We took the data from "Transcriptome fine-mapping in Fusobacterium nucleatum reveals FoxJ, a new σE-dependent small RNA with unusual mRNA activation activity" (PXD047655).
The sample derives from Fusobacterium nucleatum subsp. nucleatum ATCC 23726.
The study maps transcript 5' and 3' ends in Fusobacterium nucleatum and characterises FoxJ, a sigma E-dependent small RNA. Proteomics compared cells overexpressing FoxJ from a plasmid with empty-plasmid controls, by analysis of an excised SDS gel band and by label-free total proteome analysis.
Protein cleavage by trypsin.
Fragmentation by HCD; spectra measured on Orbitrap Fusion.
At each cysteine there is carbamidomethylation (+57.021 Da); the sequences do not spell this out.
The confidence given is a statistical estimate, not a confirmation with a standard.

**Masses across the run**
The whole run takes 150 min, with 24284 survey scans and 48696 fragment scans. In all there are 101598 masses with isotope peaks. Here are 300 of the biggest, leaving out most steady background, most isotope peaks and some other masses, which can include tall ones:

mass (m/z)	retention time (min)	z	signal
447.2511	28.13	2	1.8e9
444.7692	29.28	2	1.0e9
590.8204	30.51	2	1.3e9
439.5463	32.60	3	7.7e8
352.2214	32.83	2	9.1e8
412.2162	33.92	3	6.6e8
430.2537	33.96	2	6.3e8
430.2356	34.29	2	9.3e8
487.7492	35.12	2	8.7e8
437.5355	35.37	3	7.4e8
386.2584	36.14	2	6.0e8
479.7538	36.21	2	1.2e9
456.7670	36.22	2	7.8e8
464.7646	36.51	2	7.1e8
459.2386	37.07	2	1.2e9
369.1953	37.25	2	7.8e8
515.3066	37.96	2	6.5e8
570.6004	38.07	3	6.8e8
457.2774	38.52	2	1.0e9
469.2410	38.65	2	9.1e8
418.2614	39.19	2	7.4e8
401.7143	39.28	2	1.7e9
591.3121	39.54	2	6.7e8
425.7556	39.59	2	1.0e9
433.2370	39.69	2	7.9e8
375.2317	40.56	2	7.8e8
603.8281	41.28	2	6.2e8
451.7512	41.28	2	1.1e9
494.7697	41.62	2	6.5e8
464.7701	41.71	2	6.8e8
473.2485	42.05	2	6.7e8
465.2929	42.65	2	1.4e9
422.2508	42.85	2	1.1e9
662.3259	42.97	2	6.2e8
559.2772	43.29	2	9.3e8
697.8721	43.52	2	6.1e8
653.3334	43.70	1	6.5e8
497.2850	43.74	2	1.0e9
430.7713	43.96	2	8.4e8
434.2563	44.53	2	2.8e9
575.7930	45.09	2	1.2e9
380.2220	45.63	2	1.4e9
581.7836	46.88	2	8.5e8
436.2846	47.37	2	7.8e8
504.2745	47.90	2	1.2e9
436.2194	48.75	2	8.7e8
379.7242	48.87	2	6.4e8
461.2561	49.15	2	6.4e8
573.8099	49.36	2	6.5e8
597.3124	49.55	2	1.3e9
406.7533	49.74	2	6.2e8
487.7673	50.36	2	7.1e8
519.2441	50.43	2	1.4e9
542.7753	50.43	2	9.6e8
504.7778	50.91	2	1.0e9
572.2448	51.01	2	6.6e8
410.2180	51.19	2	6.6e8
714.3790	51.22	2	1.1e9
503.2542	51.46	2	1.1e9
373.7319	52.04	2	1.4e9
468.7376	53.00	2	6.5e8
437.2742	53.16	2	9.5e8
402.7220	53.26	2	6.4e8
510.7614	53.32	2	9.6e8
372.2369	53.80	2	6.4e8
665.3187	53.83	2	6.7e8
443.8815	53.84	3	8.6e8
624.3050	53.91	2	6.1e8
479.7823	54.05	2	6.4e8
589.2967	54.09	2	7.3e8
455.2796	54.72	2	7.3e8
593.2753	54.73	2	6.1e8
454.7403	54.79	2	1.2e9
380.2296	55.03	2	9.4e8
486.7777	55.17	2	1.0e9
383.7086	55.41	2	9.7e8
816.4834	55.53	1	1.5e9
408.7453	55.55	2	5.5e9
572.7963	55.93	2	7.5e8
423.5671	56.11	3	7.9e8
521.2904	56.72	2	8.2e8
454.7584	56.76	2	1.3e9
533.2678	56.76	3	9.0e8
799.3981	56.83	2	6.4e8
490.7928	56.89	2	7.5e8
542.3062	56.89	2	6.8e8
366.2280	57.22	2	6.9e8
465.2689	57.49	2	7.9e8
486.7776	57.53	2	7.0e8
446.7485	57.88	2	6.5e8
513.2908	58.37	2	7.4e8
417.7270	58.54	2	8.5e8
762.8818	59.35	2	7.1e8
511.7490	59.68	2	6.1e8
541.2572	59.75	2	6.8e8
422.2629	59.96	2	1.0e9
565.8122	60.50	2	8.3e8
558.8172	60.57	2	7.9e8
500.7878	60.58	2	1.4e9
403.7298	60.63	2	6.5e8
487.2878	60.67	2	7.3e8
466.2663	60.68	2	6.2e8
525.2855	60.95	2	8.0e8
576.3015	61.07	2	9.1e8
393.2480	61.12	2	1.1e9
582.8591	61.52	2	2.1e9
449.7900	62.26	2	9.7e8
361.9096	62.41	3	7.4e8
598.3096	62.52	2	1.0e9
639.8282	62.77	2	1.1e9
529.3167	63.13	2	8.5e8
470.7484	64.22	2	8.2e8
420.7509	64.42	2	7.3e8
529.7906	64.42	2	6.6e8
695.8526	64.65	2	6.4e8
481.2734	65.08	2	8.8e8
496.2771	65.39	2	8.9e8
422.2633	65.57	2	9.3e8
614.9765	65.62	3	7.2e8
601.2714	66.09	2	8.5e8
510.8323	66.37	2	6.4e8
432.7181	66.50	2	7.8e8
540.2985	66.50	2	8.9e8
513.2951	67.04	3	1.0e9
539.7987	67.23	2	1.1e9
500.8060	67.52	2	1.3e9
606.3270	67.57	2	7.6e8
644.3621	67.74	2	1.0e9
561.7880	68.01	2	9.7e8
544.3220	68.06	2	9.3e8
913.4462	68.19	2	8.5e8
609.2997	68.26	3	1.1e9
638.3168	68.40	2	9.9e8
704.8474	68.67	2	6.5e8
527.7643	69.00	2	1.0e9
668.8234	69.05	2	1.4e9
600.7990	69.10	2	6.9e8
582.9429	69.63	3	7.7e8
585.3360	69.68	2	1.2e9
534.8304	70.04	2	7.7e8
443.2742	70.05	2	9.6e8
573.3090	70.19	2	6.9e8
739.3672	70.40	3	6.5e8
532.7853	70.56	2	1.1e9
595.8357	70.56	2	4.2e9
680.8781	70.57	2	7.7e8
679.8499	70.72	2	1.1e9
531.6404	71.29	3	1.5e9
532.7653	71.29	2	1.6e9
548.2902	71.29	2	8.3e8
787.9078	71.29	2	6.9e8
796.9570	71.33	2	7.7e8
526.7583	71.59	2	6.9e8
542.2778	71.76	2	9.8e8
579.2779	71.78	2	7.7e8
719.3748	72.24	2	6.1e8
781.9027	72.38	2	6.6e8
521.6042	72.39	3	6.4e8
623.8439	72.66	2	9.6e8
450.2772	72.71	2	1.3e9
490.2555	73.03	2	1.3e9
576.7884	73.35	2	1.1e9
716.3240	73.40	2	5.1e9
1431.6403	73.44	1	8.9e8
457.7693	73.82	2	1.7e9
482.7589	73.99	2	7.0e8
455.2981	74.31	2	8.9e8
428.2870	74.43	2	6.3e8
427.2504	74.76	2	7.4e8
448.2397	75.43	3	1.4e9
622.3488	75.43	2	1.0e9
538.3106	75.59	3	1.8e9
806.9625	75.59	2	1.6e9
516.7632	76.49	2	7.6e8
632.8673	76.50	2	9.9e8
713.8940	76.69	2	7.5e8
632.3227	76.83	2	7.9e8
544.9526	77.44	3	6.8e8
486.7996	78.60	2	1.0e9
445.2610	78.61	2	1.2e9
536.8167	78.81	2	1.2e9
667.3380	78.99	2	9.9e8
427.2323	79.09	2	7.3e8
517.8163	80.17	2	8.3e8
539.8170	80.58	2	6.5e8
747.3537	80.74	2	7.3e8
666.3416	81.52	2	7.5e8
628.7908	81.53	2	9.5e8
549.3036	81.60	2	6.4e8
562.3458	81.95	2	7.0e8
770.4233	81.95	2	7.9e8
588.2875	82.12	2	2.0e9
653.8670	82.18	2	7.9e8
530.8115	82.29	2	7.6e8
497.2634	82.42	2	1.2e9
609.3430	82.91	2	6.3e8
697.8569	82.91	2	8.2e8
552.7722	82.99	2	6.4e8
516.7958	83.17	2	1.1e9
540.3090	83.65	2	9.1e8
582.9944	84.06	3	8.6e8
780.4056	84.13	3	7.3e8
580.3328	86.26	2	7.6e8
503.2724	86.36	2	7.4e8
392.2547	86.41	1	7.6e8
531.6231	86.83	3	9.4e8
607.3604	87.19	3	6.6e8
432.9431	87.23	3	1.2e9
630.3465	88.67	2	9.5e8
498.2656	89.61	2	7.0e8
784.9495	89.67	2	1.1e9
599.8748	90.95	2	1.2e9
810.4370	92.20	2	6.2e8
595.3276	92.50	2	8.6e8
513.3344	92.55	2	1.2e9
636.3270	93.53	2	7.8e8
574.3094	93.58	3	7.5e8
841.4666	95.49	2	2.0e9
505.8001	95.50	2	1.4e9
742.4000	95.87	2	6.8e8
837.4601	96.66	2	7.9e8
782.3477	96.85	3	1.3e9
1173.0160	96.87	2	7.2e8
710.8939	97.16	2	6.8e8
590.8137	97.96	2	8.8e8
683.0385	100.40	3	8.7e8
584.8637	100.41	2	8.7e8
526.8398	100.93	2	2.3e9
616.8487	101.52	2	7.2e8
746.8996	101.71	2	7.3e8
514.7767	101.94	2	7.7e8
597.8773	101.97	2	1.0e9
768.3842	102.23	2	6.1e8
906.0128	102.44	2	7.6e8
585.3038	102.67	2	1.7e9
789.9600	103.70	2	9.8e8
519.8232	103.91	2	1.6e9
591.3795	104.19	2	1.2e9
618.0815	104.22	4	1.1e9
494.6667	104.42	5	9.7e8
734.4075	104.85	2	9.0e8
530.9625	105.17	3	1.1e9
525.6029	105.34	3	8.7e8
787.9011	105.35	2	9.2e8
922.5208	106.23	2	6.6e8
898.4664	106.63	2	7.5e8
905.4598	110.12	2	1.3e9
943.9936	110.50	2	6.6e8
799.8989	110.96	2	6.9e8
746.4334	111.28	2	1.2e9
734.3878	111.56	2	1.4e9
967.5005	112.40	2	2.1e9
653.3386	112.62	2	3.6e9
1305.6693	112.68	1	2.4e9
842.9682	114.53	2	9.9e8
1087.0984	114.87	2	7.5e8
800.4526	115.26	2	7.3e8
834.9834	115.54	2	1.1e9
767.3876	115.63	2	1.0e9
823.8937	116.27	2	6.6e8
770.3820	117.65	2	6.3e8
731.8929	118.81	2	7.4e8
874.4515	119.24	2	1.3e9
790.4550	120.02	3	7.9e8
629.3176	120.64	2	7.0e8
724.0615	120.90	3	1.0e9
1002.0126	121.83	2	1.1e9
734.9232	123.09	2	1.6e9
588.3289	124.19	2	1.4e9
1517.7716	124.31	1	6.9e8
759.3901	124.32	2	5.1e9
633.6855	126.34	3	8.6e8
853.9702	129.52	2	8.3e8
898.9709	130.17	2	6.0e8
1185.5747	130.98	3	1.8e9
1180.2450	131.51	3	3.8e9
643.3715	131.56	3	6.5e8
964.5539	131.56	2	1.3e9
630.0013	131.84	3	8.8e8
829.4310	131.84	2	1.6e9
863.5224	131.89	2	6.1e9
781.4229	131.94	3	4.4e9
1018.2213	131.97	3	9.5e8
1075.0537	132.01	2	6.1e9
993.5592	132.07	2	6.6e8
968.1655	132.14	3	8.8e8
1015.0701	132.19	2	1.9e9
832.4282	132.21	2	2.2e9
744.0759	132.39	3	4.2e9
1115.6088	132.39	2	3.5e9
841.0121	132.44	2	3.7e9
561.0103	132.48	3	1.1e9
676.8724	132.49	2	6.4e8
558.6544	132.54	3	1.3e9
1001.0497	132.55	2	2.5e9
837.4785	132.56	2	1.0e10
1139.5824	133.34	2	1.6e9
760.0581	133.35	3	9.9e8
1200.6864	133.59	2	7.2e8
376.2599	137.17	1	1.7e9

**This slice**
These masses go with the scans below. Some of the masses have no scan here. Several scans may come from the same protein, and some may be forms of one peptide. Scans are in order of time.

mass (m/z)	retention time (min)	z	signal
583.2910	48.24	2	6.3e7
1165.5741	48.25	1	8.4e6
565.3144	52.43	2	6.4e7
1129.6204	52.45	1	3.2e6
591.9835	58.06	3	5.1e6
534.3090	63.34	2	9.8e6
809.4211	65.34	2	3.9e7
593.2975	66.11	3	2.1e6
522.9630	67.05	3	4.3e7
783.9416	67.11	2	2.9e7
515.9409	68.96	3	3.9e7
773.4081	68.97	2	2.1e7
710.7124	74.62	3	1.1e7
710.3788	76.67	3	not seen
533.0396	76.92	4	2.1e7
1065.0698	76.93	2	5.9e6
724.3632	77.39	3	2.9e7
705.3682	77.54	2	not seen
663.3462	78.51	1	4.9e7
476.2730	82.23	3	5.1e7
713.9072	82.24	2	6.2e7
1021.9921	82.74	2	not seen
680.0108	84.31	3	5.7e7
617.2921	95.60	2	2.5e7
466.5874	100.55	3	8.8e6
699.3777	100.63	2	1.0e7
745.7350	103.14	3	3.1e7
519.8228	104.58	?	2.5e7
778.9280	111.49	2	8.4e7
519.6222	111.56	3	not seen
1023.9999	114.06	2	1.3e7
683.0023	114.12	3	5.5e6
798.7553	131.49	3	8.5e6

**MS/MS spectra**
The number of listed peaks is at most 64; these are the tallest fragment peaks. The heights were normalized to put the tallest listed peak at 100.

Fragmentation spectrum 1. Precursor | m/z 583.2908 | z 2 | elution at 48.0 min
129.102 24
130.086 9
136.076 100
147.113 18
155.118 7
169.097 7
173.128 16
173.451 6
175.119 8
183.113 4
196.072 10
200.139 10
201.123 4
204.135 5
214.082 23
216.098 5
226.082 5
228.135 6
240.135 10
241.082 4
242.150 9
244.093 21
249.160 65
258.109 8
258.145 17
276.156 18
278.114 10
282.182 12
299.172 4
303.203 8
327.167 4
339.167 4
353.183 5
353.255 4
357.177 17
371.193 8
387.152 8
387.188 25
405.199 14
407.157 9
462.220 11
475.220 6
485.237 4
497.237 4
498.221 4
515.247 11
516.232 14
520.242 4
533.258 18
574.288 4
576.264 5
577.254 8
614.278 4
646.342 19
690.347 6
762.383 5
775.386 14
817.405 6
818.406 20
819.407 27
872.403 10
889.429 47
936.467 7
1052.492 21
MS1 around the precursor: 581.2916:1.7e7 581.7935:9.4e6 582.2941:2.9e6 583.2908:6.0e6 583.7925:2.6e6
Peptide matches:
#1 IYNELQEEK - 99%
Peak identities:
- 129.102: y1-H2O
- 130.086: y1-NH3
- 136.076: immonium Y
- 147.113: y1
- 216.098: int NE-CO
- 226.082: int NE-H2O
- 242.150: int LQ
- 244.093: int NE
- 249.160: a2
- 258.109: int QE
- 258.145: y2-H2O
- 276.156: y2
- 278.114: int YN
- 339.167: int NEL-H2O
- 353.183: int ELQ-H2O
- 357.177: int NEL
- 371.193: int ELQ
- 387.152: int QEE
- 387.188: y3-H2O
- 405.199: y3
- 407.157: int YNE
- 485.237: int NELQ
- 515.247: y4-H2O
- 516.232: y4-NH3
- 520.242: b4
- 533.258: y4
- 574.288: prec-H2O^2+
- 646.342: y5
- 775.386: y6
- 889.429: y7
- 1052.492: y8

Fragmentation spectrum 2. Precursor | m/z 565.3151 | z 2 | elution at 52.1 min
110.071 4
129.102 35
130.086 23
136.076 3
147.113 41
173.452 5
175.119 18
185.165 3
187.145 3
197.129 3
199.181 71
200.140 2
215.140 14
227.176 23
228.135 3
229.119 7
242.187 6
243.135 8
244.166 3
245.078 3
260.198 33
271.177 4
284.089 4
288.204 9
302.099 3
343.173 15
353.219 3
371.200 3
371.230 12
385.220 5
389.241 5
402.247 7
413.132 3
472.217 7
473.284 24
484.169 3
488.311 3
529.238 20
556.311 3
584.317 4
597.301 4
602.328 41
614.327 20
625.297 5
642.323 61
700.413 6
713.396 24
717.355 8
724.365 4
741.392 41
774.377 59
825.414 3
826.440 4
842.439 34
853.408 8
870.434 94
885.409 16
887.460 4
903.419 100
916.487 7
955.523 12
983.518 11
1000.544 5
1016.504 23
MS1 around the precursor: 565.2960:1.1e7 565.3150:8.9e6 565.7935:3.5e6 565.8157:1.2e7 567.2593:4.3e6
Peptide matches:
#1 RADEGIVELK - 99%
Peak identities:
- 129.102: y1-H2O
- 130.086: y1-NH3
- 147.113: y1
- 242.187: y2-H2O
- 260.198: y2
- 284.089: int DEG-H2O
- 302.099: int DEG
- 343.173: b3
- 371.200: b7^2+
- 371.230: y3-H2O
- 389.241: y3
- 472.217: b4
- 488.311: y4
- 529.238: b5
- 556.311: prec-H2O^2+
- 614.327: a6
- 625.297: b6-NH3
- 642.323: b6
- 713.396: a7
- 724.365: b7-NH3
- 741.392: b7
- 842.439: a8
- 853.408: b8-NH3
- 870.434: b8
- 955.523: a9
- 983.518: b9
Another precursor seems to contribute: ILEGDEANIR (2+, m/z 565.30): y1 175.119, b2 227.176, y2 288.204, y3 402.247, y4 473.284, y5 602.328, y6 717.355, y7 774.377, y8 903.419, y9 1016.504

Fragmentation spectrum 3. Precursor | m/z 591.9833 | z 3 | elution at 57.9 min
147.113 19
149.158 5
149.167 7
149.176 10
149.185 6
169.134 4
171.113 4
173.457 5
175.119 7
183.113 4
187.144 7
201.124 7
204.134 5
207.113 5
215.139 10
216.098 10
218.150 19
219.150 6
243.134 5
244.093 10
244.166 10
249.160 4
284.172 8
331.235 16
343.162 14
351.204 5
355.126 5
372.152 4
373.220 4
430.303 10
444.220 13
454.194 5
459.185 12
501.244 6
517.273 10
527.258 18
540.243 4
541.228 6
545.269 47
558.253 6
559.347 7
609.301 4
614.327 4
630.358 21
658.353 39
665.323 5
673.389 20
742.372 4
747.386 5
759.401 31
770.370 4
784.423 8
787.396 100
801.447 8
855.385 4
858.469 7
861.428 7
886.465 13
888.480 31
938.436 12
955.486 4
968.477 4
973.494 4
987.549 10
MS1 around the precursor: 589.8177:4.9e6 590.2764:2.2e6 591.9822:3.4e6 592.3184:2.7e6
Peptide matches:
#1 RTGETLEVSQNEVIAK - 99%
Peak identities:
- 147.113: y1
- 187.144: int TL-CO
- 201.124: y2-NH3
- 215.139: int TL
- 216.098: int SQ
- 218.150: y2
- 243.134: int LE
- 244.093: int NE
- 331.235: y3
- 343.162: int NEV
- 372.152: int QNE
- 430.303: y4
- 444.220: b4
- 459.185: int SQNE
- 517.273: a5
- 527.258: b5-H2O
- 545.269: b5
- 559.347: y5
- 630.358: a6
- 658.353: b6
- 673.389: y6
- 759.401: a7
- 770.370: b7-NH3
- 784.423: y7-NH3
- 787.396: b7
- 801.447: y7
- 858.469: a8
- 886.465: b8
- 888.480: y8
- 955.486: b9-H2O
- 973.494: b9
- 987.549: y9

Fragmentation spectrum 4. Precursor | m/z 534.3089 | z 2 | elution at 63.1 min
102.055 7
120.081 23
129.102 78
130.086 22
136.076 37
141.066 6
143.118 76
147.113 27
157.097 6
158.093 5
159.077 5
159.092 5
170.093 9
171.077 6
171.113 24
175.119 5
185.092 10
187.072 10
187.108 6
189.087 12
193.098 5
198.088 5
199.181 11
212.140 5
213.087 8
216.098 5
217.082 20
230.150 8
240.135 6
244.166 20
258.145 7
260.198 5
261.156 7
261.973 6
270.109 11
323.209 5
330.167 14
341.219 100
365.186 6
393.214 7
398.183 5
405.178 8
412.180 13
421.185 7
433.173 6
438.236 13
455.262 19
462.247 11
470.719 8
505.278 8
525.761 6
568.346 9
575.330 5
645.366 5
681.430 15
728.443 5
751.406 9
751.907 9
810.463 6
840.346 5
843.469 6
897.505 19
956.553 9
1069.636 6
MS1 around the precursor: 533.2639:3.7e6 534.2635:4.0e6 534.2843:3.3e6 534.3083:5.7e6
Peptide matches:
#1 AVSELINPPK - 99%
Peak identities:
- 102.055: immonium E
- 129.102: y1-H2O
- 130.086: y1-NH3
- 143.118: a2
- 147.113: y1
- 171.113: b2
- 187.108: int VS
- 189.087: int SE-CO
- 217.082: int SE
- 230.150: a3
- 240.135: b3-H2O
- 244.166: y2
- 258.145: b3
- 323.209: y3-H2O
- 330.167: int SEL
- 341.219: y3
- 438.236: y4-NH3
- 455.262: y4
- 568.346: y5
- 681.430: y6
- 897.505: y8
Another precursor seems to contribute: GGTTSTKPDGYLLDRPSQLK (4+, m/z 534.29): b3 216.098, y2 260.198, y6 728.443, y7 843.469, y8 956.553, y9 1069.636

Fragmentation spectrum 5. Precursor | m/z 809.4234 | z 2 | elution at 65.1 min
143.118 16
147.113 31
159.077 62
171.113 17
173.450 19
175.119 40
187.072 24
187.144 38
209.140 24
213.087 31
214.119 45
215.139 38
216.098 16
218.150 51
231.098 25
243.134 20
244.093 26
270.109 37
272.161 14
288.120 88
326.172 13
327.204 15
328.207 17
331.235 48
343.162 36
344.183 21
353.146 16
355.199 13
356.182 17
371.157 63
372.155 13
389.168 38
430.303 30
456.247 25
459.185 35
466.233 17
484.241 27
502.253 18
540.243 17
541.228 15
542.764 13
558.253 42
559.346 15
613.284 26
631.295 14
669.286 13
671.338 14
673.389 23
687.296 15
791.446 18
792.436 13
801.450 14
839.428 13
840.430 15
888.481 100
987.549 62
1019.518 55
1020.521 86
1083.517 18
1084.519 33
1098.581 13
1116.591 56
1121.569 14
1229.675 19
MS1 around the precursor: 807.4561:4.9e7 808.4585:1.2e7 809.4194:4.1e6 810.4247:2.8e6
Compared with scan 3, the neutral mass is about 156.10 Da lighter. Recurring here: scan 3's y2, y3, y4, y5, y6, y7, y8 and y9. Moved by the same mass: scan 3's b4 to 288.120 (b3 here), b5 to 389.168 (b4 here), b6 to 502.253 (b5 here), b7 to 631.295 (b6 here).
Peptide matches:
#1 TGETLEVSQNEVIAK - 99%
Peak identities:
- 147.113: y1
- 159.077: b2
- 187.072: int GE
- 187.144: int TL-CO
- 213.087: int ET-H2O
- 215.139: int TL
- 216.098: int SQ
- 218.150: y2
- 231.098: int ET
- 243.134: int LE
- 244.093: int NE
- 270.109: b3-H2O
- 288.120: b3
- 326.172: int ETL-H2O
- 331.235: y3
- 343.162: int NEV
- 344.183: int ETL
- 371.157: b4-H2O
- 372.155: int QNE
- 389.168: b4
- 430.303: y4
- 456.247: int NEVI
- 459.185: int SQNE
- 484.241: b5-H2O
- 502.253: b5
- 559.346: y5
- 613.284: b6-H2O
- 631.295: b6
- 673.389: y6
- 801.450: y7
- 888.481: y8
- 987.549: y9
- 1098.581: y10-H2O
- 1116.591: y10
- 1229.675: y11

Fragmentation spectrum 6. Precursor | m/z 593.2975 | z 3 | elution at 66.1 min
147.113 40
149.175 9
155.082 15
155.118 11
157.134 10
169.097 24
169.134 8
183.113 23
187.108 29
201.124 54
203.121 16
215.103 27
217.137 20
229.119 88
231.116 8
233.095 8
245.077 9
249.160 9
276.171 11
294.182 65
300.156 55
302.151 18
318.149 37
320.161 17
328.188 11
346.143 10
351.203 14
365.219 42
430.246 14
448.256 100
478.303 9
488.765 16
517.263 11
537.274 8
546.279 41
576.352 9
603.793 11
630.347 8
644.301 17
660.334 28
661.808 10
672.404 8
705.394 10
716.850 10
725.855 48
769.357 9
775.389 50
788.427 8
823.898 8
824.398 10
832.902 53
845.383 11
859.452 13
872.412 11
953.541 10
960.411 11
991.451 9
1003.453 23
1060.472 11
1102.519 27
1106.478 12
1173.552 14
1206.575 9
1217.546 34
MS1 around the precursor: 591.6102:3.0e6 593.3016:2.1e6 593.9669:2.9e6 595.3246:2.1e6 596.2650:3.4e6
Peptide matches:
#1 IDVMLDDRDEKPGFK - 99%
Peak identities:
- 147.113: y1
- 155.082: int PG
- 187.108: int DV-CO
- 201.124: a2
- 203.121: int VM-CO
- 215.103: int DV
- 229.119: b2
- 231.116: int VM
- 245.077: int DE
- 276.171: y2-H2O
- 294.182: y2
- 302.151: int PGF
- 328.188: b3
- 346.143: int DVM
- 351.203: y3
- 430.246: y4-H2O
- 448.256: y4
- 488.765: y8^2+
- 517.263: y13^3+
- 537.274: y9-H2O^2+
- 546.279: y9^2+
- 576.352: y5
- 603.793: y10^2+
- 660.334: y11^2+
- 705.394: y6
- 716.850: y12-H2O^2+
- 725.855: y12^2+
- 775.389: y13^2+
- 823.898: y14-H2O^2+
- 824.398: y14-H2O^2+ iso1
- 832.902: y14^2+
- 1206.575: y10

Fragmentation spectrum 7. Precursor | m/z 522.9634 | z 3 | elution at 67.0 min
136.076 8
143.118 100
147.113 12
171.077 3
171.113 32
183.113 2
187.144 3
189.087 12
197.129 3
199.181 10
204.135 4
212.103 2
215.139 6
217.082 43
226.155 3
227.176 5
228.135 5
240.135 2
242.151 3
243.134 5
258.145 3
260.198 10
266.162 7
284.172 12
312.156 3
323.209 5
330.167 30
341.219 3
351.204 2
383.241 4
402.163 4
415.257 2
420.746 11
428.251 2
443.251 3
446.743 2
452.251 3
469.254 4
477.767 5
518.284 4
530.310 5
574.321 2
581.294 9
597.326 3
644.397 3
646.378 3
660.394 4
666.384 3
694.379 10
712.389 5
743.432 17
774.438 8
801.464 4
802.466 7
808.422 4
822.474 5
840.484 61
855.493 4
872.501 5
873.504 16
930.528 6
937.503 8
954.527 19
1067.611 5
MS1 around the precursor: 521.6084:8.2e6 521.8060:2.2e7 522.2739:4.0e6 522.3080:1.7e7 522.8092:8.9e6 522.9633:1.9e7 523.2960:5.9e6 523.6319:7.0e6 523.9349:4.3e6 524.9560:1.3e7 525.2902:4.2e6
Relative to scan 4, the neutral mass is about 499.27 Da heavier. Shared peaks include scan 4's b2, b3 and y1. Moved by the same mass: scan 4's y2 to 743.432 (y6 here), y3 to 840.484 (y7 here), y4 to 954.527 (y8 here), y5 to 1067.611 (y9 here).
Peptide matches:
#1 AVSELINPPKEELK - 99%
Peak identities:
- 143.118: a2
- 147.113: y1
- 171.113: b2
- 189.087: int SE-CO
- 199.181: int LI-CO
- 212.103: int NP
- 215.139: int EL-CO
- 217.082: int SE
- 226.155: int PK
- 227.176: int LI
- 228.135: int IN
- 240.135: b3-H2O
- 243.134: int EL
- 258.145: b3
- 260.198: y2
- 312.156: int SEL-H2O
- 323.209: int PPK
- 330.167: int SEL
- 341.219: int LIN
- 420.746: y7^2+
- 443.251: int SELI
- 452.251: int PPKE
- 469.254: y8-NH3^2+
- 477.767: y8^2+
- 518.284: y4
- 581.294: int PPKEE
- 597.326: int PKEEL
- 646.378: y5
- 694.379: int PPKEEL
- 743.432: y6
- 822.474: y7-H2O
- 840.484: y7
- 937.503: y8-NH3
- 954.527: y8
- 1067.611: y9
Another precursor seems to contribute: GIAGTIFVHK (2+, m/z 521.81): b3 242.151, y2 284.172, y3 383.241, y4 530.310, y7 801.464, y8 872.501

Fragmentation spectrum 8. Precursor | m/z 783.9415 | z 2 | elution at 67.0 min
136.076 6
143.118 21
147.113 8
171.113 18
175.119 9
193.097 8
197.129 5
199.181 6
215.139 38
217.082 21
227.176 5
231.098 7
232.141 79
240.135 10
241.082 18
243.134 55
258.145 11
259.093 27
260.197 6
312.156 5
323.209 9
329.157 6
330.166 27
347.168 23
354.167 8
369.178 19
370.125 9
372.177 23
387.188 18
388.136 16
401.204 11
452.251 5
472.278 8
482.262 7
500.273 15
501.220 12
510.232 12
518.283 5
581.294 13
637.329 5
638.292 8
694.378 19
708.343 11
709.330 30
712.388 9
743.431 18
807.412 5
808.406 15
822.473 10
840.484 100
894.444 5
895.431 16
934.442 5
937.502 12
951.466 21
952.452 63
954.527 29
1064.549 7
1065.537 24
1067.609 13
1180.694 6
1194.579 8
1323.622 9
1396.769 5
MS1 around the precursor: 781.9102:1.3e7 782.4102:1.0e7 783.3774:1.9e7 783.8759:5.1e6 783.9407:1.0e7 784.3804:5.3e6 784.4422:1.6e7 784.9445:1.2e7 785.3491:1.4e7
Same neutral mass as scan 7, at another charge and at about the same time. Shared peaks include that scan's b3, y1, y2, y4, y6, y7, y8 and y9.
Peptide matches:
#1 AVSELINPPKEELK - 99%
Peak identities:
- 143.118: a2
- 147.113: y1
- 171.113: b2
- 240.135: b3-H2O
- 258.145: b3
- 260.197: y2
- 312.156: int SEL-H2O
- 323.209: int PPK
- 330.166: int SEL
- 354.167: int EEL-H2O
- 369.178: b4-H2O
- 372.177: int EEL
- 387.188: b4
- 452.251: int PPKE
- 472.278: a5
- 482.262: b5-H2O
- 500.273: b5
- 518.283: y4
- 581.294: int PPKEE
- 694.378: int PPKEEL
- 743.431: y6
- 822.473: y7-H2O
- 840.484: y7
- 937.502: y8-NH3
- 954.527: y8
- 1067.609: y9
- 1180.694: y10
- 1396.769: y12

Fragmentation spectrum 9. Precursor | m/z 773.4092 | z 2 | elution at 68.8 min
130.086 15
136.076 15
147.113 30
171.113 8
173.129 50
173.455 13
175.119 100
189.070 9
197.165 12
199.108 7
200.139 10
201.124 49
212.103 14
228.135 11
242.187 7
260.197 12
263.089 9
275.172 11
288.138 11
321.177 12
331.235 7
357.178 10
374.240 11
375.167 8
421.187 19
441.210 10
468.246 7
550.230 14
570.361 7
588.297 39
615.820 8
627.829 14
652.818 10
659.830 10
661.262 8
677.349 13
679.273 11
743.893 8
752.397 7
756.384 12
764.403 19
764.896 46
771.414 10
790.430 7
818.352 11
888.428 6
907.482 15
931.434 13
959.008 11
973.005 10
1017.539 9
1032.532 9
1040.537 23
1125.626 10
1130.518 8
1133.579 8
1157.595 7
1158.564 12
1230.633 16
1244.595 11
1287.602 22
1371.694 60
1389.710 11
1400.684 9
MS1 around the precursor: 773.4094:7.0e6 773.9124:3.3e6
Peptide matches:
#1 KIENIIREEMDR - 99%
Peak identities:
- 175.119: y1
- 200.139: int NI-CO
- 228.135: int NI
- 242.187: b2
- 357.178: int IEN
- 421.187: y3
- 468.246: b4-NH3
- 550.230: y4
- 588.297: y9^2+
- 652.818: y10^2+
- 661.262: y5-H2O
- 677.349: b11-H2O^2+
- 679.273: y5
- 764.403: prec-H2O^2+
- 764.896: prec-NH3^2+
- 818.352: y6-NH3
- 931.434: y7-NH3
- 1125.626: b9
- 1158.564: y9-NH3
- 1287.602: y10-NH3
- 1371.694: b11
- 1400.684: y11-NH3
Another precursor seems to contribute: TVLPTNQIEQVSSK (2+, m/z 772.42): y1 147.113, b2 201.124, y3 321.177, y7 790.430, y9 1032.532, y10 1133.579, y11 1230.633

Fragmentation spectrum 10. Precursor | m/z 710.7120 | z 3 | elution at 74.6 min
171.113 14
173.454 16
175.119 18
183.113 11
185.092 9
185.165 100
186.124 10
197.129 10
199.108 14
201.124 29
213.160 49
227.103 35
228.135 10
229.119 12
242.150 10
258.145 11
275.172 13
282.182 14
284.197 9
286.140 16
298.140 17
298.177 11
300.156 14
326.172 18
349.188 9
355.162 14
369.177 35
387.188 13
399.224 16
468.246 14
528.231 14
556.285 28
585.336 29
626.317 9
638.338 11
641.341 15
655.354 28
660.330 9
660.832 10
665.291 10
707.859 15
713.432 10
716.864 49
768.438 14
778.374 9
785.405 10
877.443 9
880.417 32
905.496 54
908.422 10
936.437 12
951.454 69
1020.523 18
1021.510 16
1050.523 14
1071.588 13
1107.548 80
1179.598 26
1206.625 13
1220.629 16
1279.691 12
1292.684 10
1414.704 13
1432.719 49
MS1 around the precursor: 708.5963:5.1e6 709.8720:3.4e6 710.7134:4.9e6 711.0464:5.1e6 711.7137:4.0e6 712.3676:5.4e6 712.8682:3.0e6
Peptide matches:
#1 IVADLSVPEVSN(+0.98)HIVGSHQK - 99%
Peak identities:
- 171.113: int VA
- 183.113: int LS-H2O
- 185.165: a2
- 197.129: int VP
- 199.108: int PE-CO
- 201.124: int LS
- 213.160: b2
- 227.103: int PE
- 229.119: int DL
- 258.145: y2-NH3
- 275.172: y2
- 284.197: b3
- 286.140: int VAD
- 300.156: int ADL
- 326.172: int VPE
- 387.188: int ADLS
- 399.224: b4
- 528.231: int PEVSN(+0.98)
- 556.285: y5
- 655.354: y6
- 665.291: int PEVSN(+0.98)H
- 707.859: y13-H2O^2+
- 716.864: y13^2+
- 768.438: y7
- 905.496: y8
- 1020.523: y9
- 1107.548: y10
- 1206.625: y11
- 1414.704: y13-H2O
- 1432.719: y13

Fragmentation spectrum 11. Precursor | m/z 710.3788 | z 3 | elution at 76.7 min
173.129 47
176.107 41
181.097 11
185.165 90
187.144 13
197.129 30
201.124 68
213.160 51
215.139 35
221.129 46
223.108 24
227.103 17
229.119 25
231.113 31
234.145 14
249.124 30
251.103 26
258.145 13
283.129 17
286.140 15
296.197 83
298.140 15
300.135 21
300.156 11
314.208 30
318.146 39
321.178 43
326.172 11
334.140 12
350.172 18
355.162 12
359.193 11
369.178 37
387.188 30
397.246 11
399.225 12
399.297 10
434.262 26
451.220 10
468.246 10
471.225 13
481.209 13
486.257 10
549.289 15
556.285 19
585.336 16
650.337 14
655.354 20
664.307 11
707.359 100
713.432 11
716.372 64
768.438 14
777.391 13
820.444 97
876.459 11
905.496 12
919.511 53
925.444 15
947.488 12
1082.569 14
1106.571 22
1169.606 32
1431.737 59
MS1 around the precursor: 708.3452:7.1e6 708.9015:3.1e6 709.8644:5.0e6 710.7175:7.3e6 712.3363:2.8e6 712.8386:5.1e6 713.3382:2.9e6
Relative to scan 10, this peptide measures about 1.00 Da lighter. Shared peaks include that scan's b2, b4, y5, y6, y7 and y8. Moved by the same mass, divided by the ion's charge: scan 10's y10 to 1106.571, y13 to 1431.737, y13^2+ to 716.372.
Peptide matches:
#1 IVADLSVPEVSNHIVGSHQK - 90%
Peak identities:
- 185.165: a2
- 213.160: b2
- 258.145: y2-NH3
- 286.140: int VAD
- 300.156: int ADL
- 326.172: int VPE
- 387.188: int ADLS
- 397.246: int LSVP
- 399.225: b4
- 556.285: y5
- 655.354: y6
- 664.307: int PEVSNH
- 707.359: y13-H2O^2+
- 716.372: y13^2+
- 768.438: y7
- 905.496: y8
- 1106.571: y10
- 1431.737: y13
Another precursor seems to contribute: FTSYVIGTDISSK (2+, m/z 709.36): y2 234.145, b2 249.124, y3 321.178, y4 434.262, y5 549.289, y6 650.337, y8 820.444, y9 919.511, y10 1082.569, y11 1169.606

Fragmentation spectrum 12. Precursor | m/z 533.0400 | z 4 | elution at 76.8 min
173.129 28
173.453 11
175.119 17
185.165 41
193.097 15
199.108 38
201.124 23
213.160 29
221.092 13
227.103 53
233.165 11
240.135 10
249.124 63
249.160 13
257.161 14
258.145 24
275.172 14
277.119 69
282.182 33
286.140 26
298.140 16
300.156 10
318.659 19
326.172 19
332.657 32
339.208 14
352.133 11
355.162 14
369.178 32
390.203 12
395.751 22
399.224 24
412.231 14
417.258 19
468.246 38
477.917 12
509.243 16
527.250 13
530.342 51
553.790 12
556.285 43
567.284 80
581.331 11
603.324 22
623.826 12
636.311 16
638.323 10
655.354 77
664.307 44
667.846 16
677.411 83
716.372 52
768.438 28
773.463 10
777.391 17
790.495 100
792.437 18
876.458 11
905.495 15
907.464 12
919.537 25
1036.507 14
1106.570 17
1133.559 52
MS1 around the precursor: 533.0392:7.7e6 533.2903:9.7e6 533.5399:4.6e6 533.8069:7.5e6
Same neutral mass as scan 11, at another charge and at about the same time. The peaks in common include that scan's b2, b4, y5, y6, y7, y8, y10 and y13^2+.
Peptide matches:
#1 IVADLSVPEVSNHIVGSHQK - 99%
Peak identities:
- 185.165: a2
- 213.160: b2
- 257.161: y2-H2O
- 258.145: y2-NH3
- 275.172: y2
- 286.140: int VAD
- 300.156: int ADL
- 326.172: int VPE
- 399.224: b4
- 412.231: y3
- 477.917: y13^3+
- 527.250: int PEVSN
- 553.790: y10^2+
- 556.285: y5
- 581.331: b6-H2O
- 603.324: y11^2+
- 638.323: y6-NH3
- 655.354: y6
- 664.307: int PEVSNH
- 667.846: y12^2+
- 716.372: y13^2+
- 768.438: y7
- 905.495: y8
- 1106.570: y10
Another precursor seems to contribute: FELFINKR (2+, m/z 533.81): y1 175.119, b2 277.119, b3 390.203, y3 417.258, y4 530.342, y5 677.411, y6 790.495, y7 919.537

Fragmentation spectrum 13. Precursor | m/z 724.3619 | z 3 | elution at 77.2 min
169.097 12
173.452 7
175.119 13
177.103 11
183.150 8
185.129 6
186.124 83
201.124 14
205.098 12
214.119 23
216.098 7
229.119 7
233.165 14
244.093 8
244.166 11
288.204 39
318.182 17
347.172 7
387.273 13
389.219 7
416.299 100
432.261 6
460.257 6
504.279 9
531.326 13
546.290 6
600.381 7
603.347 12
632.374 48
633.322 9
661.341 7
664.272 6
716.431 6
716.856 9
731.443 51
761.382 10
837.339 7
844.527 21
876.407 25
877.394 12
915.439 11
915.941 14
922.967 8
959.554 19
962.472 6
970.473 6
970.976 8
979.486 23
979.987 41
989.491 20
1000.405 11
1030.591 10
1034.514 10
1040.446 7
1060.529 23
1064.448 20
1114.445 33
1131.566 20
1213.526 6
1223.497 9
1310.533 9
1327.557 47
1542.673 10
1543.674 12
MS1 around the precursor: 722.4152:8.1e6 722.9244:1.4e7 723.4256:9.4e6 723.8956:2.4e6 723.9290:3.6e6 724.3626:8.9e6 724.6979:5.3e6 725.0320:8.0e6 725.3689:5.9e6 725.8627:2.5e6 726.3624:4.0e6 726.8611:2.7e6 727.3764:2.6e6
Peptide matches:
#1 NVNYDRDYTADIVTDIRK - 99%
Peak identities:
- 186.124: a2
- 201.124: int VT
- 214.119: b2
- 229.119: int DI
- 416.299: y3
- 531.326: y4
- 632.374: y5
- 731.443: y6
- 844.527: y7
- 959.554: y8
- 970.473: y16-H2O^2+
- 970.976: y16-NH3^2+
- 979.486: y16^2+
- 979.987: y16^2+ iso1
- 1030.591: y9
- 1040.446: b8
- 1310.533: b11-NH3
- 1327.557: b11
Another precursor seems to contribute: GFIAALDQSGGSTPK (2+, m/z 724.87): b2 205.098, y2 244.166, b3 318.182, b4 389.219, b5 460.257, y6 546.290, y7 633.322, y8 761.382, y9 876.407, y10 989.491, y11 1060.529, y12 1131.566

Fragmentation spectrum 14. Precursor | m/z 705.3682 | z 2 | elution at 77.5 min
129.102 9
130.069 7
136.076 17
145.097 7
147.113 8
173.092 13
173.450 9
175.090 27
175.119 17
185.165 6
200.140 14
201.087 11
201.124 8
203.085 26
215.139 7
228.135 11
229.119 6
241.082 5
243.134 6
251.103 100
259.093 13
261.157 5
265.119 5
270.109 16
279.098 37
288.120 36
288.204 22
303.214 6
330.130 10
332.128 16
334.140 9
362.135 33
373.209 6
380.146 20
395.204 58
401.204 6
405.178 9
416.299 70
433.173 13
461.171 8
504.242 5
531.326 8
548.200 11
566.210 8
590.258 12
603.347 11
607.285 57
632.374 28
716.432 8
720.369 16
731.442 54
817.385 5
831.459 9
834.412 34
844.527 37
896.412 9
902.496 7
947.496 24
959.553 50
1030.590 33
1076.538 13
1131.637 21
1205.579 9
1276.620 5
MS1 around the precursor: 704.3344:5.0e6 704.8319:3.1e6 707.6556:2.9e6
Against scan 13, this peptide measures about 761.34 Da lighter. The peaks in common include scan 13's y3, y4, y5, y6, y7, y8 and y9. Shifted by that mass: scan 13's b8 to 279.098 (b2 here), b11 to 566.210 (b5 here).
Peptide matches:
#1 DYTADIVTDIRK - 99%
Peak identities:
- 129.102: y1-H2O
- 136.076: immonium Y
- 145.097: int TA-CO
- 147.113: y1
- 173.092: int TA
- 201.124: int VT
- 229.119: int DI
- 251.103: a2
- 265.119: int YT
- 270.109: int TAD-H2O
- 279.098: b2
- 288.120: int TAD
- 303.214: y2
- 362.135: b3-H2O
- 380.146: b3
- 401.204: int TADI
- 416.299: y3
- 433.173: b4-H2O
- 531.326: y4
- 548.200: b5-H2O
- 566.210: b5
- 632.374: y5
- 731.442: y6
- 844.527: y7
- 959.553: y8
- 1030.590: y9
- 1131.637: y10

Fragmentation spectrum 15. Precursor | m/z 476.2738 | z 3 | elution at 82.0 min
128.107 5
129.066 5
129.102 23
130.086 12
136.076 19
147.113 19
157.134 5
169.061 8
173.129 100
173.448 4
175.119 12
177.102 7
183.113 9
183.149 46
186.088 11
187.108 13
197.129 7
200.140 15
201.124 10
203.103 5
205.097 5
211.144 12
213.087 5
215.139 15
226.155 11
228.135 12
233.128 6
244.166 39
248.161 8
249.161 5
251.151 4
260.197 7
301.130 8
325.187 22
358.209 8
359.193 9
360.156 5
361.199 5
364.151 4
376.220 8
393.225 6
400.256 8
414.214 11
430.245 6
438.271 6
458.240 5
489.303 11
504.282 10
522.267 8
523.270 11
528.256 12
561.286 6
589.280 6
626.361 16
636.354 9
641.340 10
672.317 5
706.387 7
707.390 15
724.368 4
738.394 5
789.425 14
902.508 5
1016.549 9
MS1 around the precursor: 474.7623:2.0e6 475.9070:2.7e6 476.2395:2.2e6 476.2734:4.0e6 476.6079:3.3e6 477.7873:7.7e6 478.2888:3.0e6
Peptide matches:
#1 SLPINLYHIQTK - 99%
Peak identities:
- 129.102: y1-H2O
- 130.086: y1-NH3
- 136.076: immonium Y
- 147.113: y1
- 173.129: a2
- 183.113: b2-H2O
- 201.124: b2
- 248.161: y2
- 325.187: int PIN
- 358.209: y3-H2O
- 359.193: y3-NH3
- 376.220: y3
- 414.214: int LYH
- 438.271: int LPIN
- 489.303: y4
- 504.282: int INLY
- 528.256: int NLYH
- 626.361: y5
- 738.394: int PINLYH
- 789.425: y6
- 902.508: y7
- 1016.549: y8

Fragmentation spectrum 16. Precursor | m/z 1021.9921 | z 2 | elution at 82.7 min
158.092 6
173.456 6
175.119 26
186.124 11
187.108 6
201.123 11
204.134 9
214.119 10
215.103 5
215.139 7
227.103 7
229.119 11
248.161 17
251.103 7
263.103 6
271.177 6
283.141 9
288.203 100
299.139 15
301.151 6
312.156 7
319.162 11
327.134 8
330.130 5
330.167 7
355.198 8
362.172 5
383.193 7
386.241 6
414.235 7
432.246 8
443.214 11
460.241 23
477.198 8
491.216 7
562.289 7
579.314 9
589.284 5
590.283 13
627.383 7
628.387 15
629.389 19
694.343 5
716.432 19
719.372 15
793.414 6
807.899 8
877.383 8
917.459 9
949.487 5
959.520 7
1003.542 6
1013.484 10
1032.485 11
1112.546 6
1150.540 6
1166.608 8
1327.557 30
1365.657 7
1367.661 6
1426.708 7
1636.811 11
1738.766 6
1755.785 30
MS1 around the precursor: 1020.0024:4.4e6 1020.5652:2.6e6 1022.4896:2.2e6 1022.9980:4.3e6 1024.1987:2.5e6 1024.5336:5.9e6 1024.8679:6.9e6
Against scan 13, this peptide measures about 128.09 Da lighter. Recurring here: that scan's b2 and b11. Moved by the same mass: scan 13's y3 to 288.203 (y2 here), y7 to 716.432 (y6 here).
Peptide matches:
#1 NVNYDRDYTADIVTDIR - 99%
Peak identities:
- 158.092: y1-NH3
- 175.119: y1
- 186.124: a2
- 201.123: int VT
- 214.119: b2
- 229.119: int DI
- 271.177: y2-NH3
- 288.203: y2
- 312.156: int TDI-H2O
- 330.167: int TDI
- 716.432: y6
- 719.372: y12^2+
- 877.383: b7
- 1003.542: y9
- 1013.484: prec-NH3^2+
- 1166.608: y10
- 1327.557: b11
- 1738.766: b15-NH3
- 1755.785: b15

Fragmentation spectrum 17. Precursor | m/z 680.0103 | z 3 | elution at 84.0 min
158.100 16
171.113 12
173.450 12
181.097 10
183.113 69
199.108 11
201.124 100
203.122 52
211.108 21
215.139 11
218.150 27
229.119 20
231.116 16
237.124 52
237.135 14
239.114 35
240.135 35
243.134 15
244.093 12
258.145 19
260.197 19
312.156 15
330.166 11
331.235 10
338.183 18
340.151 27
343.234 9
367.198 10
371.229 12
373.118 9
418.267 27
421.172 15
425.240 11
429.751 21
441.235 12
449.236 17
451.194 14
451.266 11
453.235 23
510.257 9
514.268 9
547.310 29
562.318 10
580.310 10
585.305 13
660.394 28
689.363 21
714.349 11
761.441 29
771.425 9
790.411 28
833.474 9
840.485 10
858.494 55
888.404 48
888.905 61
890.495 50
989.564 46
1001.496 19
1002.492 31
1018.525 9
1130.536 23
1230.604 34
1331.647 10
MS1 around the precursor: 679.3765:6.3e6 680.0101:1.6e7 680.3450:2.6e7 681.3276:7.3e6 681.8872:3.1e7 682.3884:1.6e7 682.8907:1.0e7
Peptide matches:
#1 EVELVHTPDCPTIESLAK - 99%
Peak identities:
- 171.113: int TP-CO
- 181.097: int TP-H2O
- 199.108: int TP
- 201.124: a2
- 211.108: b2-H2O
- 215.139: int TI
- 218.150: y2
- 229.119: b2
- 237.135: int VH
- 239.114: int HT
- 243.134: int EL
- 330.166: a3
- 331.235: y3
- 338.183: int VHT
- 340.151: b3-H2O
- 373.118: int PDC
- 418.267: y4
- 429.751: y8^2+
- 441.235: int PTIE
- 451.194: int HTPD
- 451.266: int LVHT
- 547.310: y5
- 660.394: y6
- 689.363: b6-H2O
- 761.441: y7
- 790.411: b7-H2O
- 840.485: y8-H2O
- 858.494: y8
- 1001.496: y9-NH3
- 1002.492: b9-H2O
- 1018.525: y9
- 1230.604: y11
- 1331.647: y12

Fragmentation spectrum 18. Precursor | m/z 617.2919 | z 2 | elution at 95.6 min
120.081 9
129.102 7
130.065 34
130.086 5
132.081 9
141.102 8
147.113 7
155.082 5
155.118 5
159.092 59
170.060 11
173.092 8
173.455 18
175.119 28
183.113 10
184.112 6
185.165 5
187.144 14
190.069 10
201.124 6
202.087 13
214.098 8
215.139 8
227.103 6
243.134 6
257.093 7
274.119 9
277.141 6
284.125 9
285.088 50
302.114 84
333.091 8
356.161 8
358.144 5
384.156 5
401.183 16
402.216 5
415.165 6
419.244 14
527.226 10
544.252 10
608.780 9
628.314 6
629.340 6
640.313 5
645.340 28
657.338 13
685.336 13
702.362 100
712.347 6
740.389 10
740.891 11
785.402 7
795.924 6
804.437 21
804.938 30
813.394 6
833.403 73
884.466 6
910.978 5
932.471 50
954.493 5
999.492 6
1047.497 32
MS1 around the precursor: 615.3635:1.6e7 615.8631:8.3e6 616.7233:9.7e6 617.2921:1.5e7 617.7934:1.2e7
Peptide matches:
#1 WDVMGPEMLR - 99%
Peak identities:
- 155.082: int GP
- 159.092: immonium W
- 175.119: y1
- 227.103: int PE
- 274.119: a2
- 284.125: int GPE
- 302.114: b2
- 358.144: int PEM
- 401.183: b3
- 402.216: y3-NH3
- 415.165: int MGPE
- 419.244: y3
- 608.780: prec-NH3^2+
- 628.314: y5-NH3
- 645.340: y5
- 685.336: y6-NH3
- 702.362: y6
- 833.403: y7
- 932.471: y8
- 1047.497: y9

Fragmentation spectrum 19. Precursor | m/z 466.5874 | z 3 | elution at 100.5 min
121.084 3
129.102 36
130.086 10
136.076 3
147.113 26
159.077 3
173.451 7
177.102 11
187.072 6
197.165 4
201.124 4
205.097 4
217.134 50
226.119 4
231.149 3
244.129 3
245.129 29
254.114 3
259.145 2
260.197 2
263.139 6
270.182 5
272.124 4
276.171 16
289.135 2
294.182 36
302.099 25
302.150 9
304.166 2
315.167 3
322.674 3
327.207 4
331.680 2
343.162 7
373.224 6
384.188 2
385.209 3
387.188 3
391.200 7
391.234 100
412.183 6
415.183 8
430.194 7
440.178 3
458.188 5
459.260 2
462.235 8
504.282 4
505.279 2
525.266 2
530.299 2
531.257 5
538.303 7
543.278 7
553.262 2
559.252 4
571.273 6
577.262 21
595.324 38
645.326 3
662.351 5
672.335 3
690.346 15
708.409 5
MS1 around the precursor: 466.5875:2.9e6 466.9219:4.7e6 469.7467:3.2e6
Peptide matches:
#1 FKDADLIGFPFK - 99%
Peak identities:
- 129.102: y1-H2O
- 130.086: y1-NH3
- 147.113: y1
- 159.077: int DA-CO
- 177.102: int GF-CO
- 187.072: int DA
- 205.097: int GF
- 217.134: int FP-CO
- 244.129: int KD
- 245.129: int FP
- 259.145: b2-NH3
- 276.171: b2
- 289.135: b5^2+
- 294.182: y2
- 302.099: int DAD
- 302.150: int GFP
- 315.167: int KDA
- 373.224: y3-H2O
- 391.200: b3
- 391.234: y3
- 415.183: int DADL
- 430.194: int KDAD
- 462.235: b4
- 504.282: y9^2+
- 538.303: y4
- 559.252: b5-H2O
- 577.262: b5
- 595.324: y5
- 662.351: a6
- 672.335: b6-H2O
- 690.346: b6
- 708.409: y6

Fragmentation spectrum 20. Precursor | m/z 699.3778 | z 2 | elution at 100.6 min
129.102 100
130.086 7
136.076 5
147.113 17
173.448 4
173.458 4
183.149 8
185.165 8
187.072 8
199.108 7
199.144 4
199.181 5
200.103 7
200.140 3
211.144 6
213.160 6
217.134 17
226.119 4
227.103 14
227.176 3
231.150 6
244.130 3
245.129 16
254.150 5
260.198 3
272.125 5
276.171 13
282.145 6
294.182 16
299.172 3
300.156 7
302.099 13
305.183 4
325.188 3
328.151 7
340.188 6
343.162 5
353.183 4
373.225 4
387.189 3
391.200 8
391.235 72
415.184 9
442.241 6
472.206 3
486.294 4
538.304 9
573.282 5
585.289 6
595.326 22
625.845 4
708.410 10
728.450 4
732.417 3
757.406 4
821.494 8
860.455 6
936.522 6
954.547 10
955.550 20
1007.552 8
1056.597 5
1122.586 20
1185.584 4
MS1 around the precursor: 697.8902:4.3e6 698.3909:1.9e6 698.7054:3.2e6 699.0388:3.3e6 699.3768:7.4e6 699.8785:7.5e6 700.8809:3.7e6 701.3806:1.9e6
The same neutral mass as scan 19, in a different charge state and at about the same time. The peaks in common include scan 19's b2, b3, y1, y2, y3, y4, y5 and y6.
Peptide matches:
#1 FKDADLIGFPFK - 99%
Peak identities:
- 129.102: y1-H2O
- 130.086: y1-NH3
- 147.113: y1
- 276.171: b2
- 294.182: y2
- 300.156: int ADL
- 302.099: int DAD
- 373.225: y3-H2O
- 391.200: b3
- 391.235: y3
- 415.184: int DADL
- 538.304: y4
- 595.326: y5
- 625.845: y11^2+
- 708.410: y6
- 821.494: y7
- 860.455: b8
- 936.522: y8
- 1007.552: y9
- 1122.586: y10

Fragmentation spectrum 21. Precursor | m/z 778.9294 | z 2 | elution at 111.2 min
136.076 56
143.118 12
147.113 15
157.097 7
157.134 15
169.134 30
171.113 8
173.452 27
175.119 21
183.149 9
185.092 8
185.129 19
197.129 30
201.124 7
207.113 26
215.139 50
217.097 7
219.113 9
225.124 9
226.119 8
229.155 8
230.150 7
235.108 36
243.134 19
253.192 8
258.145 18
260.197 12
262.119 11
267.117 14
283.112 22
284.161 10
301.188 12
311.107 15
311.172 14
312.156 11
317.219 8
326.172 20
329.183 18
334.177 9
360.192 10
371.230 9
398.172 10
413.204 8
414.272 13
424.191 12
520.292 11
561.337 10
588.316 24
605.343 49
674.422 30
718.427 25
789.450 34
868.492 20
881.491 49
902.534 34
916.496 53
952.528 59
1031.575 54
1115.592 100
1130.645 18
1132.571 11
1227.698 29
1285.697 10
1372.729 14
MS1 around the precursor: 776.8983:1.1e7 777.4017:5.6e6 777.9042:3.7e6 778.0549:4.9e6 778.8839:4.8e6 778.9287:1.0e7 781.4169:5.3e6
Peptide matches:
#1 LASGIYAYLPLGYR - 99%
Peak identities:
- 136.076: immonium Y
- 157.134: a2
- 175.119: y1
- 185.129: b2
- 258.145: int SGI
- 301.188: a4
- 311.172: b4-H2O
- 329.183: b4
- 334.177: int GIY
- 398.172: int YAY
- 588.316: y5-NH3
- 605.343: y5
- 718.427: y6
- 881.491: y7
- 1115.592: y9
- 1285.697: y11
- 1372.729: y12

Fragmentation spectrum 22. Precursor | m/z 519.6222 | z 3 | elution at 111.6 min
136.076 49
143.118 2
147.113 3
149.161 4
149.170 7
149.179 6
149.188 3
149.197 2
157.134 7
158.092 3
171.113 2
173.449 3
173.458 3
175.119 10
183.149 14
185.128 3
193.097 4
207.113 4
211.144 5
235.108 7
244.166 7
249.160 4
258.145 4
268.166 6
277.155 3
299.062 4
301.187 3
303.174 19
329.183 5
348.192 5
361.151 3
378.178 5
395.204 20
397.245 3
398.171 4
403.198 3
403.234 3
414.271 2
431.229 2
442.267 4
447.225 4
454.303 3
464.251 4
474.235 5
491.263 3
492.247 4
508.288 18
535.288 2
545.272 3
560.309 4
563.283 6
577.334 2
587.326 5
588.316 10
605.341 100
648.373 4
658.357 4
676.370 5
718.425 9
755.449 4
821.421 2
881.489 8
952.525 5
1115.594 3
The same neutral mass as scan 21, at another charge and at about the same time. Shared peaks include scan 21's b2, b4, y1, y6, y7 and y9.
Peptide matches:
#1 LASGIYAYLPLGYR - 99%
Peak identities:
- 136.076: immonium Y
- 143.118: int GI-CO
- 157.134: a2
- 158.092: y1-NH3
- 171.113: int GI
- 175.119: y1
- 183.149: int LP-CO
- 185.128: b2
- 207.113: int YA-CO
- 211.144: int LP
- 235.108: int YA
- 244.166: a3
- 249.160: int IY-CO
- 258.145: int SGI
- 268.166: int PLG
- 277.155: int IY
- 301.187: a4
- 303.174: y5^2+
- 329.183: b4
- 348.192: int IYA
- 378.178: y3-NH3
- 395.204: y3
- 398.171: int YAY
- 414.271: a5
- 431.229: int PLGY
- 442.267: b5
- 491.263: y4-NH3
- 508.288: y4
- 588.316: y5-NH3
- 648.373: a7
- 658.357: b7-H2O
- 676.370: b7
- 718.425: y6
- 821.421: b8-H2O
- 881.489: y7
- 1115.594: y9

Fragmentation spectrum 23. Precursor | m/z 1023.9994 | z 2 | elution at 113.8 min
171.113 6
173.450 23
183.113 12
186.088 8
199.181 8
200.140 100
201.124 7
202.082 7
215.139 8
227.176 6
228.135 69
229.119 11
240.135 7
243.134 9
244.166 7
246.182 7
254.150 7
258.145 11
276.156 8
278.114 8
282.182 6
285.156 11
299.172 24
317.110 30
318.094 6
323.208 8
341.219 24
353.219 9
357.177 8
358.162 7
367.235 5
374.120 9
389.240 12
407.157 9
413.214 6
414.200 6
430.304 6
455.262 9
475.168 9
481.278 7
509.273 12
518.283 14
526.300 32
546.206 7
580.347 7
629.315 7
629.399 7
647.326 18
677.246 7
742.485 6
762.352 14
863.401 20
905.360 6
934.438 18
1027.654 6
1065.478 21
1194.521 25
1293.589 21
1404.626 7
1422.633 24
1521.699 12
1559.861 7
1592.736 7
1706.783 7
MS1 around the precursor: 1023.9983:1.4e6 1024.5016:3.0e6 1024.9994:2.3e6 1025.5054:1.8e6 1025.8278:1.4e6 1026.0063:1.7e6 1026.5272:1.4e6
Peptide matches:
#1 NILNAVEVEMATDEEIEK - 99%
Peak identities:
- 171.113: int AV
- 186.088: int NA
- 199.181: int IL-CO
- 200.140: a2
- 201.124: int VE-CO
- 215.139: int EI-CO
- 227.176: int IL
- 228.135: b2
- 229.119: int VE
- 243.134: int EI
- 258.145: y2-H2O
- 276.156: y2
- 285.156: int NAV
- 299.172: int LNA
- 323.208: b3-H2O
- 341.219: b3
- 358.162: int EVE
- 374.120: int DEE
- 389.240: y3
- 414.200: int NAVE
- 455.262: b4
- 475.168: int TDEE
- 509.273: b5-NH3
- 518.283: y4
- 526.300: b5
- 629.315: y5-H2O
- 647.326: y5
- 762.352: y6
- 863.401: y7
- 934.438: y8
- 1065.478: y9
- 1194.521: y10
- 1293.589: y11
- 1404.626: y12-H2O
- 1422.633: y12
- 1521.699: y13
- 1592.736: y14
- 1706.783: y15

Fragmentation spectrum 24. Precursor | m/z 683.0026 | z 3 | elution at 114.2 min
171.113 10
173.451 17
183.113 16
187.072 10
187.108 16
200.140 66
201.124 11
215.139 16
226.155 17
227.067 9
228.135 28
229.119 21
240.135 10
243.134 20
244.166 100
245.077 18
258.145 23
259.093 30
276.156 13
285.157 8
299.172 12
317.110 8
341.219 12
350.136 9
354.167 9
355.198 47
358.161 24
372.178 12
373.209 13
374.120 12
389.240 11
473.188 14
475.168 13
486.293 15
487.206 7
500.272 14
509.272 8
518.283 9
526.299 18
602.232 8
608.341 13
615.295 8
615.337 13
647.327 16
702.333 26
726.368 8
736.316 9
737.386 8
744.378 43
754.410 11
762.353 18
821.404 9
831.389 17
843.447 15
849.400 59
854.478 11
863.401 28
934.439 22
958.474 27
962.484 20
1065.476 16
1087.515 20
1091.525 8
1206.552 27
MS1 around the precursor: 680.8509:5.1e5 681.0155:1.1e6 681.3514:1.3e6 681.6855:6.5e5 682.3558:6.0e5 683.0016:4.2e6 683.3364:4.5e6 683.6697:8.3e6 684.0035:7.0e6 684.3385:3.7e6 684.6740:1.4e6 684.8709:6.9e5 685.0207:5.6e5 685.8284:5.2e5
The same neutral mass as scan 23, at another charge and at about the same time. The peaks in common include that scan's y2, y3, y4, y5, y6, y7, y8 and y9.
Peptide matches:
#1 NILNAVEVEMATDEEIEK - 99%
Peak identities:
- 200.140: a2
- 228.135: b2
- 258.145: y2-H2O
- 276.156: y2
- 285.157: int NAV
- 299.172: int LNA
- 341.219: b3
- 354.167: int EEI-H2O
- 358.161: int EVE
- 372.178: int EEI
- 374.120: int DEE
- 389.240: y3
- 475.168: int TDEE
- 487.206: int DEEI
- 500.272: y4-H2O
- 509.272: b5-NH3
- 518.283: y4
- 526.299: b5
- 608.341: b6-NH3
- 647.327: y5
- 737.386: b7-NH3
- 754.410: b7
- 762.353: y6
- 863.401: y7
- 934.439: y8
- 958.474: y17-NH3^2+
- 1065.476: y9

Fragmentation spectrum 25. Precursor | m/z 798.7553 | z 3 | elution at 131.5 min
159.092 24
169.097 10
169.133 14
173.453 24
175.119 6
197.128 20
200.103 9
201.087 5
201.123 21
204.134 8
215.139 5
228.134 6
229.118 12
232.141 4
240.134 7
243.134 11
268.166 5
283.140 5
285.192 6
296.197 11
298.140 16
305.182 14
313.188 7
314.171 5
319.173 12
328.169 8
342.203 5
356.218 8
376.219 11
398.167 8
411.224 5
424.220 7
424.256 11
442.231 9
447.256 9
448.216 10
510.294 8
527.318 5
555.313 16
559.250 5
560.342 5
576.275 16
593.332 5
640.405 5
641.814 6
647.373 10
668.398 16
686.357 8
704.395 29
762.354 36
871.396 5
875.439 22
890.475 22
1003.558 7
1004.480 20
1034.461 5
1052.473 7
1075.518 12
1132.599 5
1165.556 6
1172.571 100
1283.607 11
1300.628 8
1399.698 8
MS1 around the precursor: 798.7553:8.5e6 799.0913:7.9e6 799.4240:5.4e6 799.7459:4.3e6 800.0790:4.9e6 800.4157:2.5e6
Peptide matches:
#1 AGALELLMPVVQPAELWQESGR - 99%
Peak identities:
- 159.092: immonium W
- 169.097: int PA
- 169.133: int PV-CO
- 175.119: y1
- 197.128: int PV
- 200.103: b3
- 201.087: int AE
- 215.139: int LE-CO
- 228.134: int VQ
- 232.141: y2
- 243.134: int LE
- 285.192: a4
- 296.197: int PVV
- 298.140: int PAE
- 313.188: b4
- 314.171: int ALE
- 319.173: y3
- 328.169: int MPV
- 356.218: int LEL
- 411.224: int PAEL
- 424.220: b5-H2O
- 424.256: int PVVQ
- 442.231: b5
- 448.216: y4
- 527.318: a6
- 555.313: b6
- 559.250: y5-NH3
- 576.275: y5
- 640.405: a7
- 641.814: y11-H2O^2+
- 668.398: b7
- 762.354: y6
- 875.439: y7
- 1004.480: y8
- 1075.518: y9
- 1172.571: y10
- 1283.607: y11-NH3
- 1300.628: y11
- 1399.698: y12

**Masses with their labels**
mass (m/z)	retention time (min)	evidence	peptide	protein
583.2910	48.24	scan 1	IYNELQEEK	proS
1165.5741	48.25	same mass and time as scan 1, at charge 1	IYNELQEEK	proS
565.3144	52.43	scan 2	RADEGIVELK	proS
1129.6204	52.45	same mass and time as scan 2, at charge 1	RADEGIVELK	proS
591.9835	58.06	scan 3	RTGETLEVSQNEVIAK	proS
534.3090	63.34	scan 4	AVSELINPPK	proS
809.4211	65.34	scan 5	TGETLEVSQNEVIAK	proS
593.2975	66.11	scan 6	IDVMLDDRDEKPGFK	proS
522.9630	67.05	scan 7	AVSELINPPKEELK	proS
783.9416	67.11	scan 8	AVSELINPPKEELK	proS
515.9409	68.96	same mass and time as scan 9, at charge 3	KIENIIREEMDR	a variant or close relative of proS
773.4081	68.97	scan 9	KIENIIREEMDR	a variant or close relative of proS
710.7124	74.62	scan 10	IVADLSVPEVSN(+0.98)HIVGSHQK	proS
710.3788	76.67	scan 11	IVADLSVPEVSNHIVGSHQK	proS
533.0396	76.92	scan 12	IVADLSVPEVSNHIVGSHQK	proS
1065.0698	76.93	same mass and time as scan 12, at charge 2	IVADLSVPEVSNHIVGSHQK	proS
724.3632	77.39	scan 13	NVNYDRDYTADIVTDIRK	proS
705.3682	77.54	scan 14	DYTADIVTDIRK	proS
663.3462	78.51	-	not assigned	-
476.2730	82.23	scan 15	SLPINLYHIQTK	proS
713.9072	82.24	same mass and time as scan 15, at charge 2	SLPINLYHIQTK	proS
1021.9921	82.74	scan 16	NVNYDRDYTADIVTDIR	proS
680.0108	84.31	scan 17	EVELVHTPDCPTIESLAK	proS
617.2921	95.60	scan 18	WDVMGPEMLR	proS
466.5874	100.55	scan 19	FKDADLIGFPFK	proS
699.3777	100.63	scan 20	FKDADLIGFPFK	proS
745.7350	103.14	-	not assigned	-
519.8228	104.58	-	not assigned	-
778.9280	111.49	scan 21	LASGIYAYLPLGYR	proS
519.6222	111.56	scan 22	LASGIYAYLPLGYR	proS
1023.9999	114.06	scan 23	NILNAVEVEMATDEEIEK	proS
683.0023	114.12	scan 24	NILNAVEVEMATDEEIEK	proS
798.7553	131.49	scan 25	AGALELLMPVVQPAELWQESGR	proS

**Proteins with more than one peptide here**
- Scans 1, 2, 3, 4, 5, 6, 7, 8, 9, 10, 11, 12, 13, 14, 15, 16, 17, 18, 19, 20, 21, 22, 23, 24 and 25: 19 peptides of Proline--tRNA ligase (proS, Q8RIE2) or of its close relatives.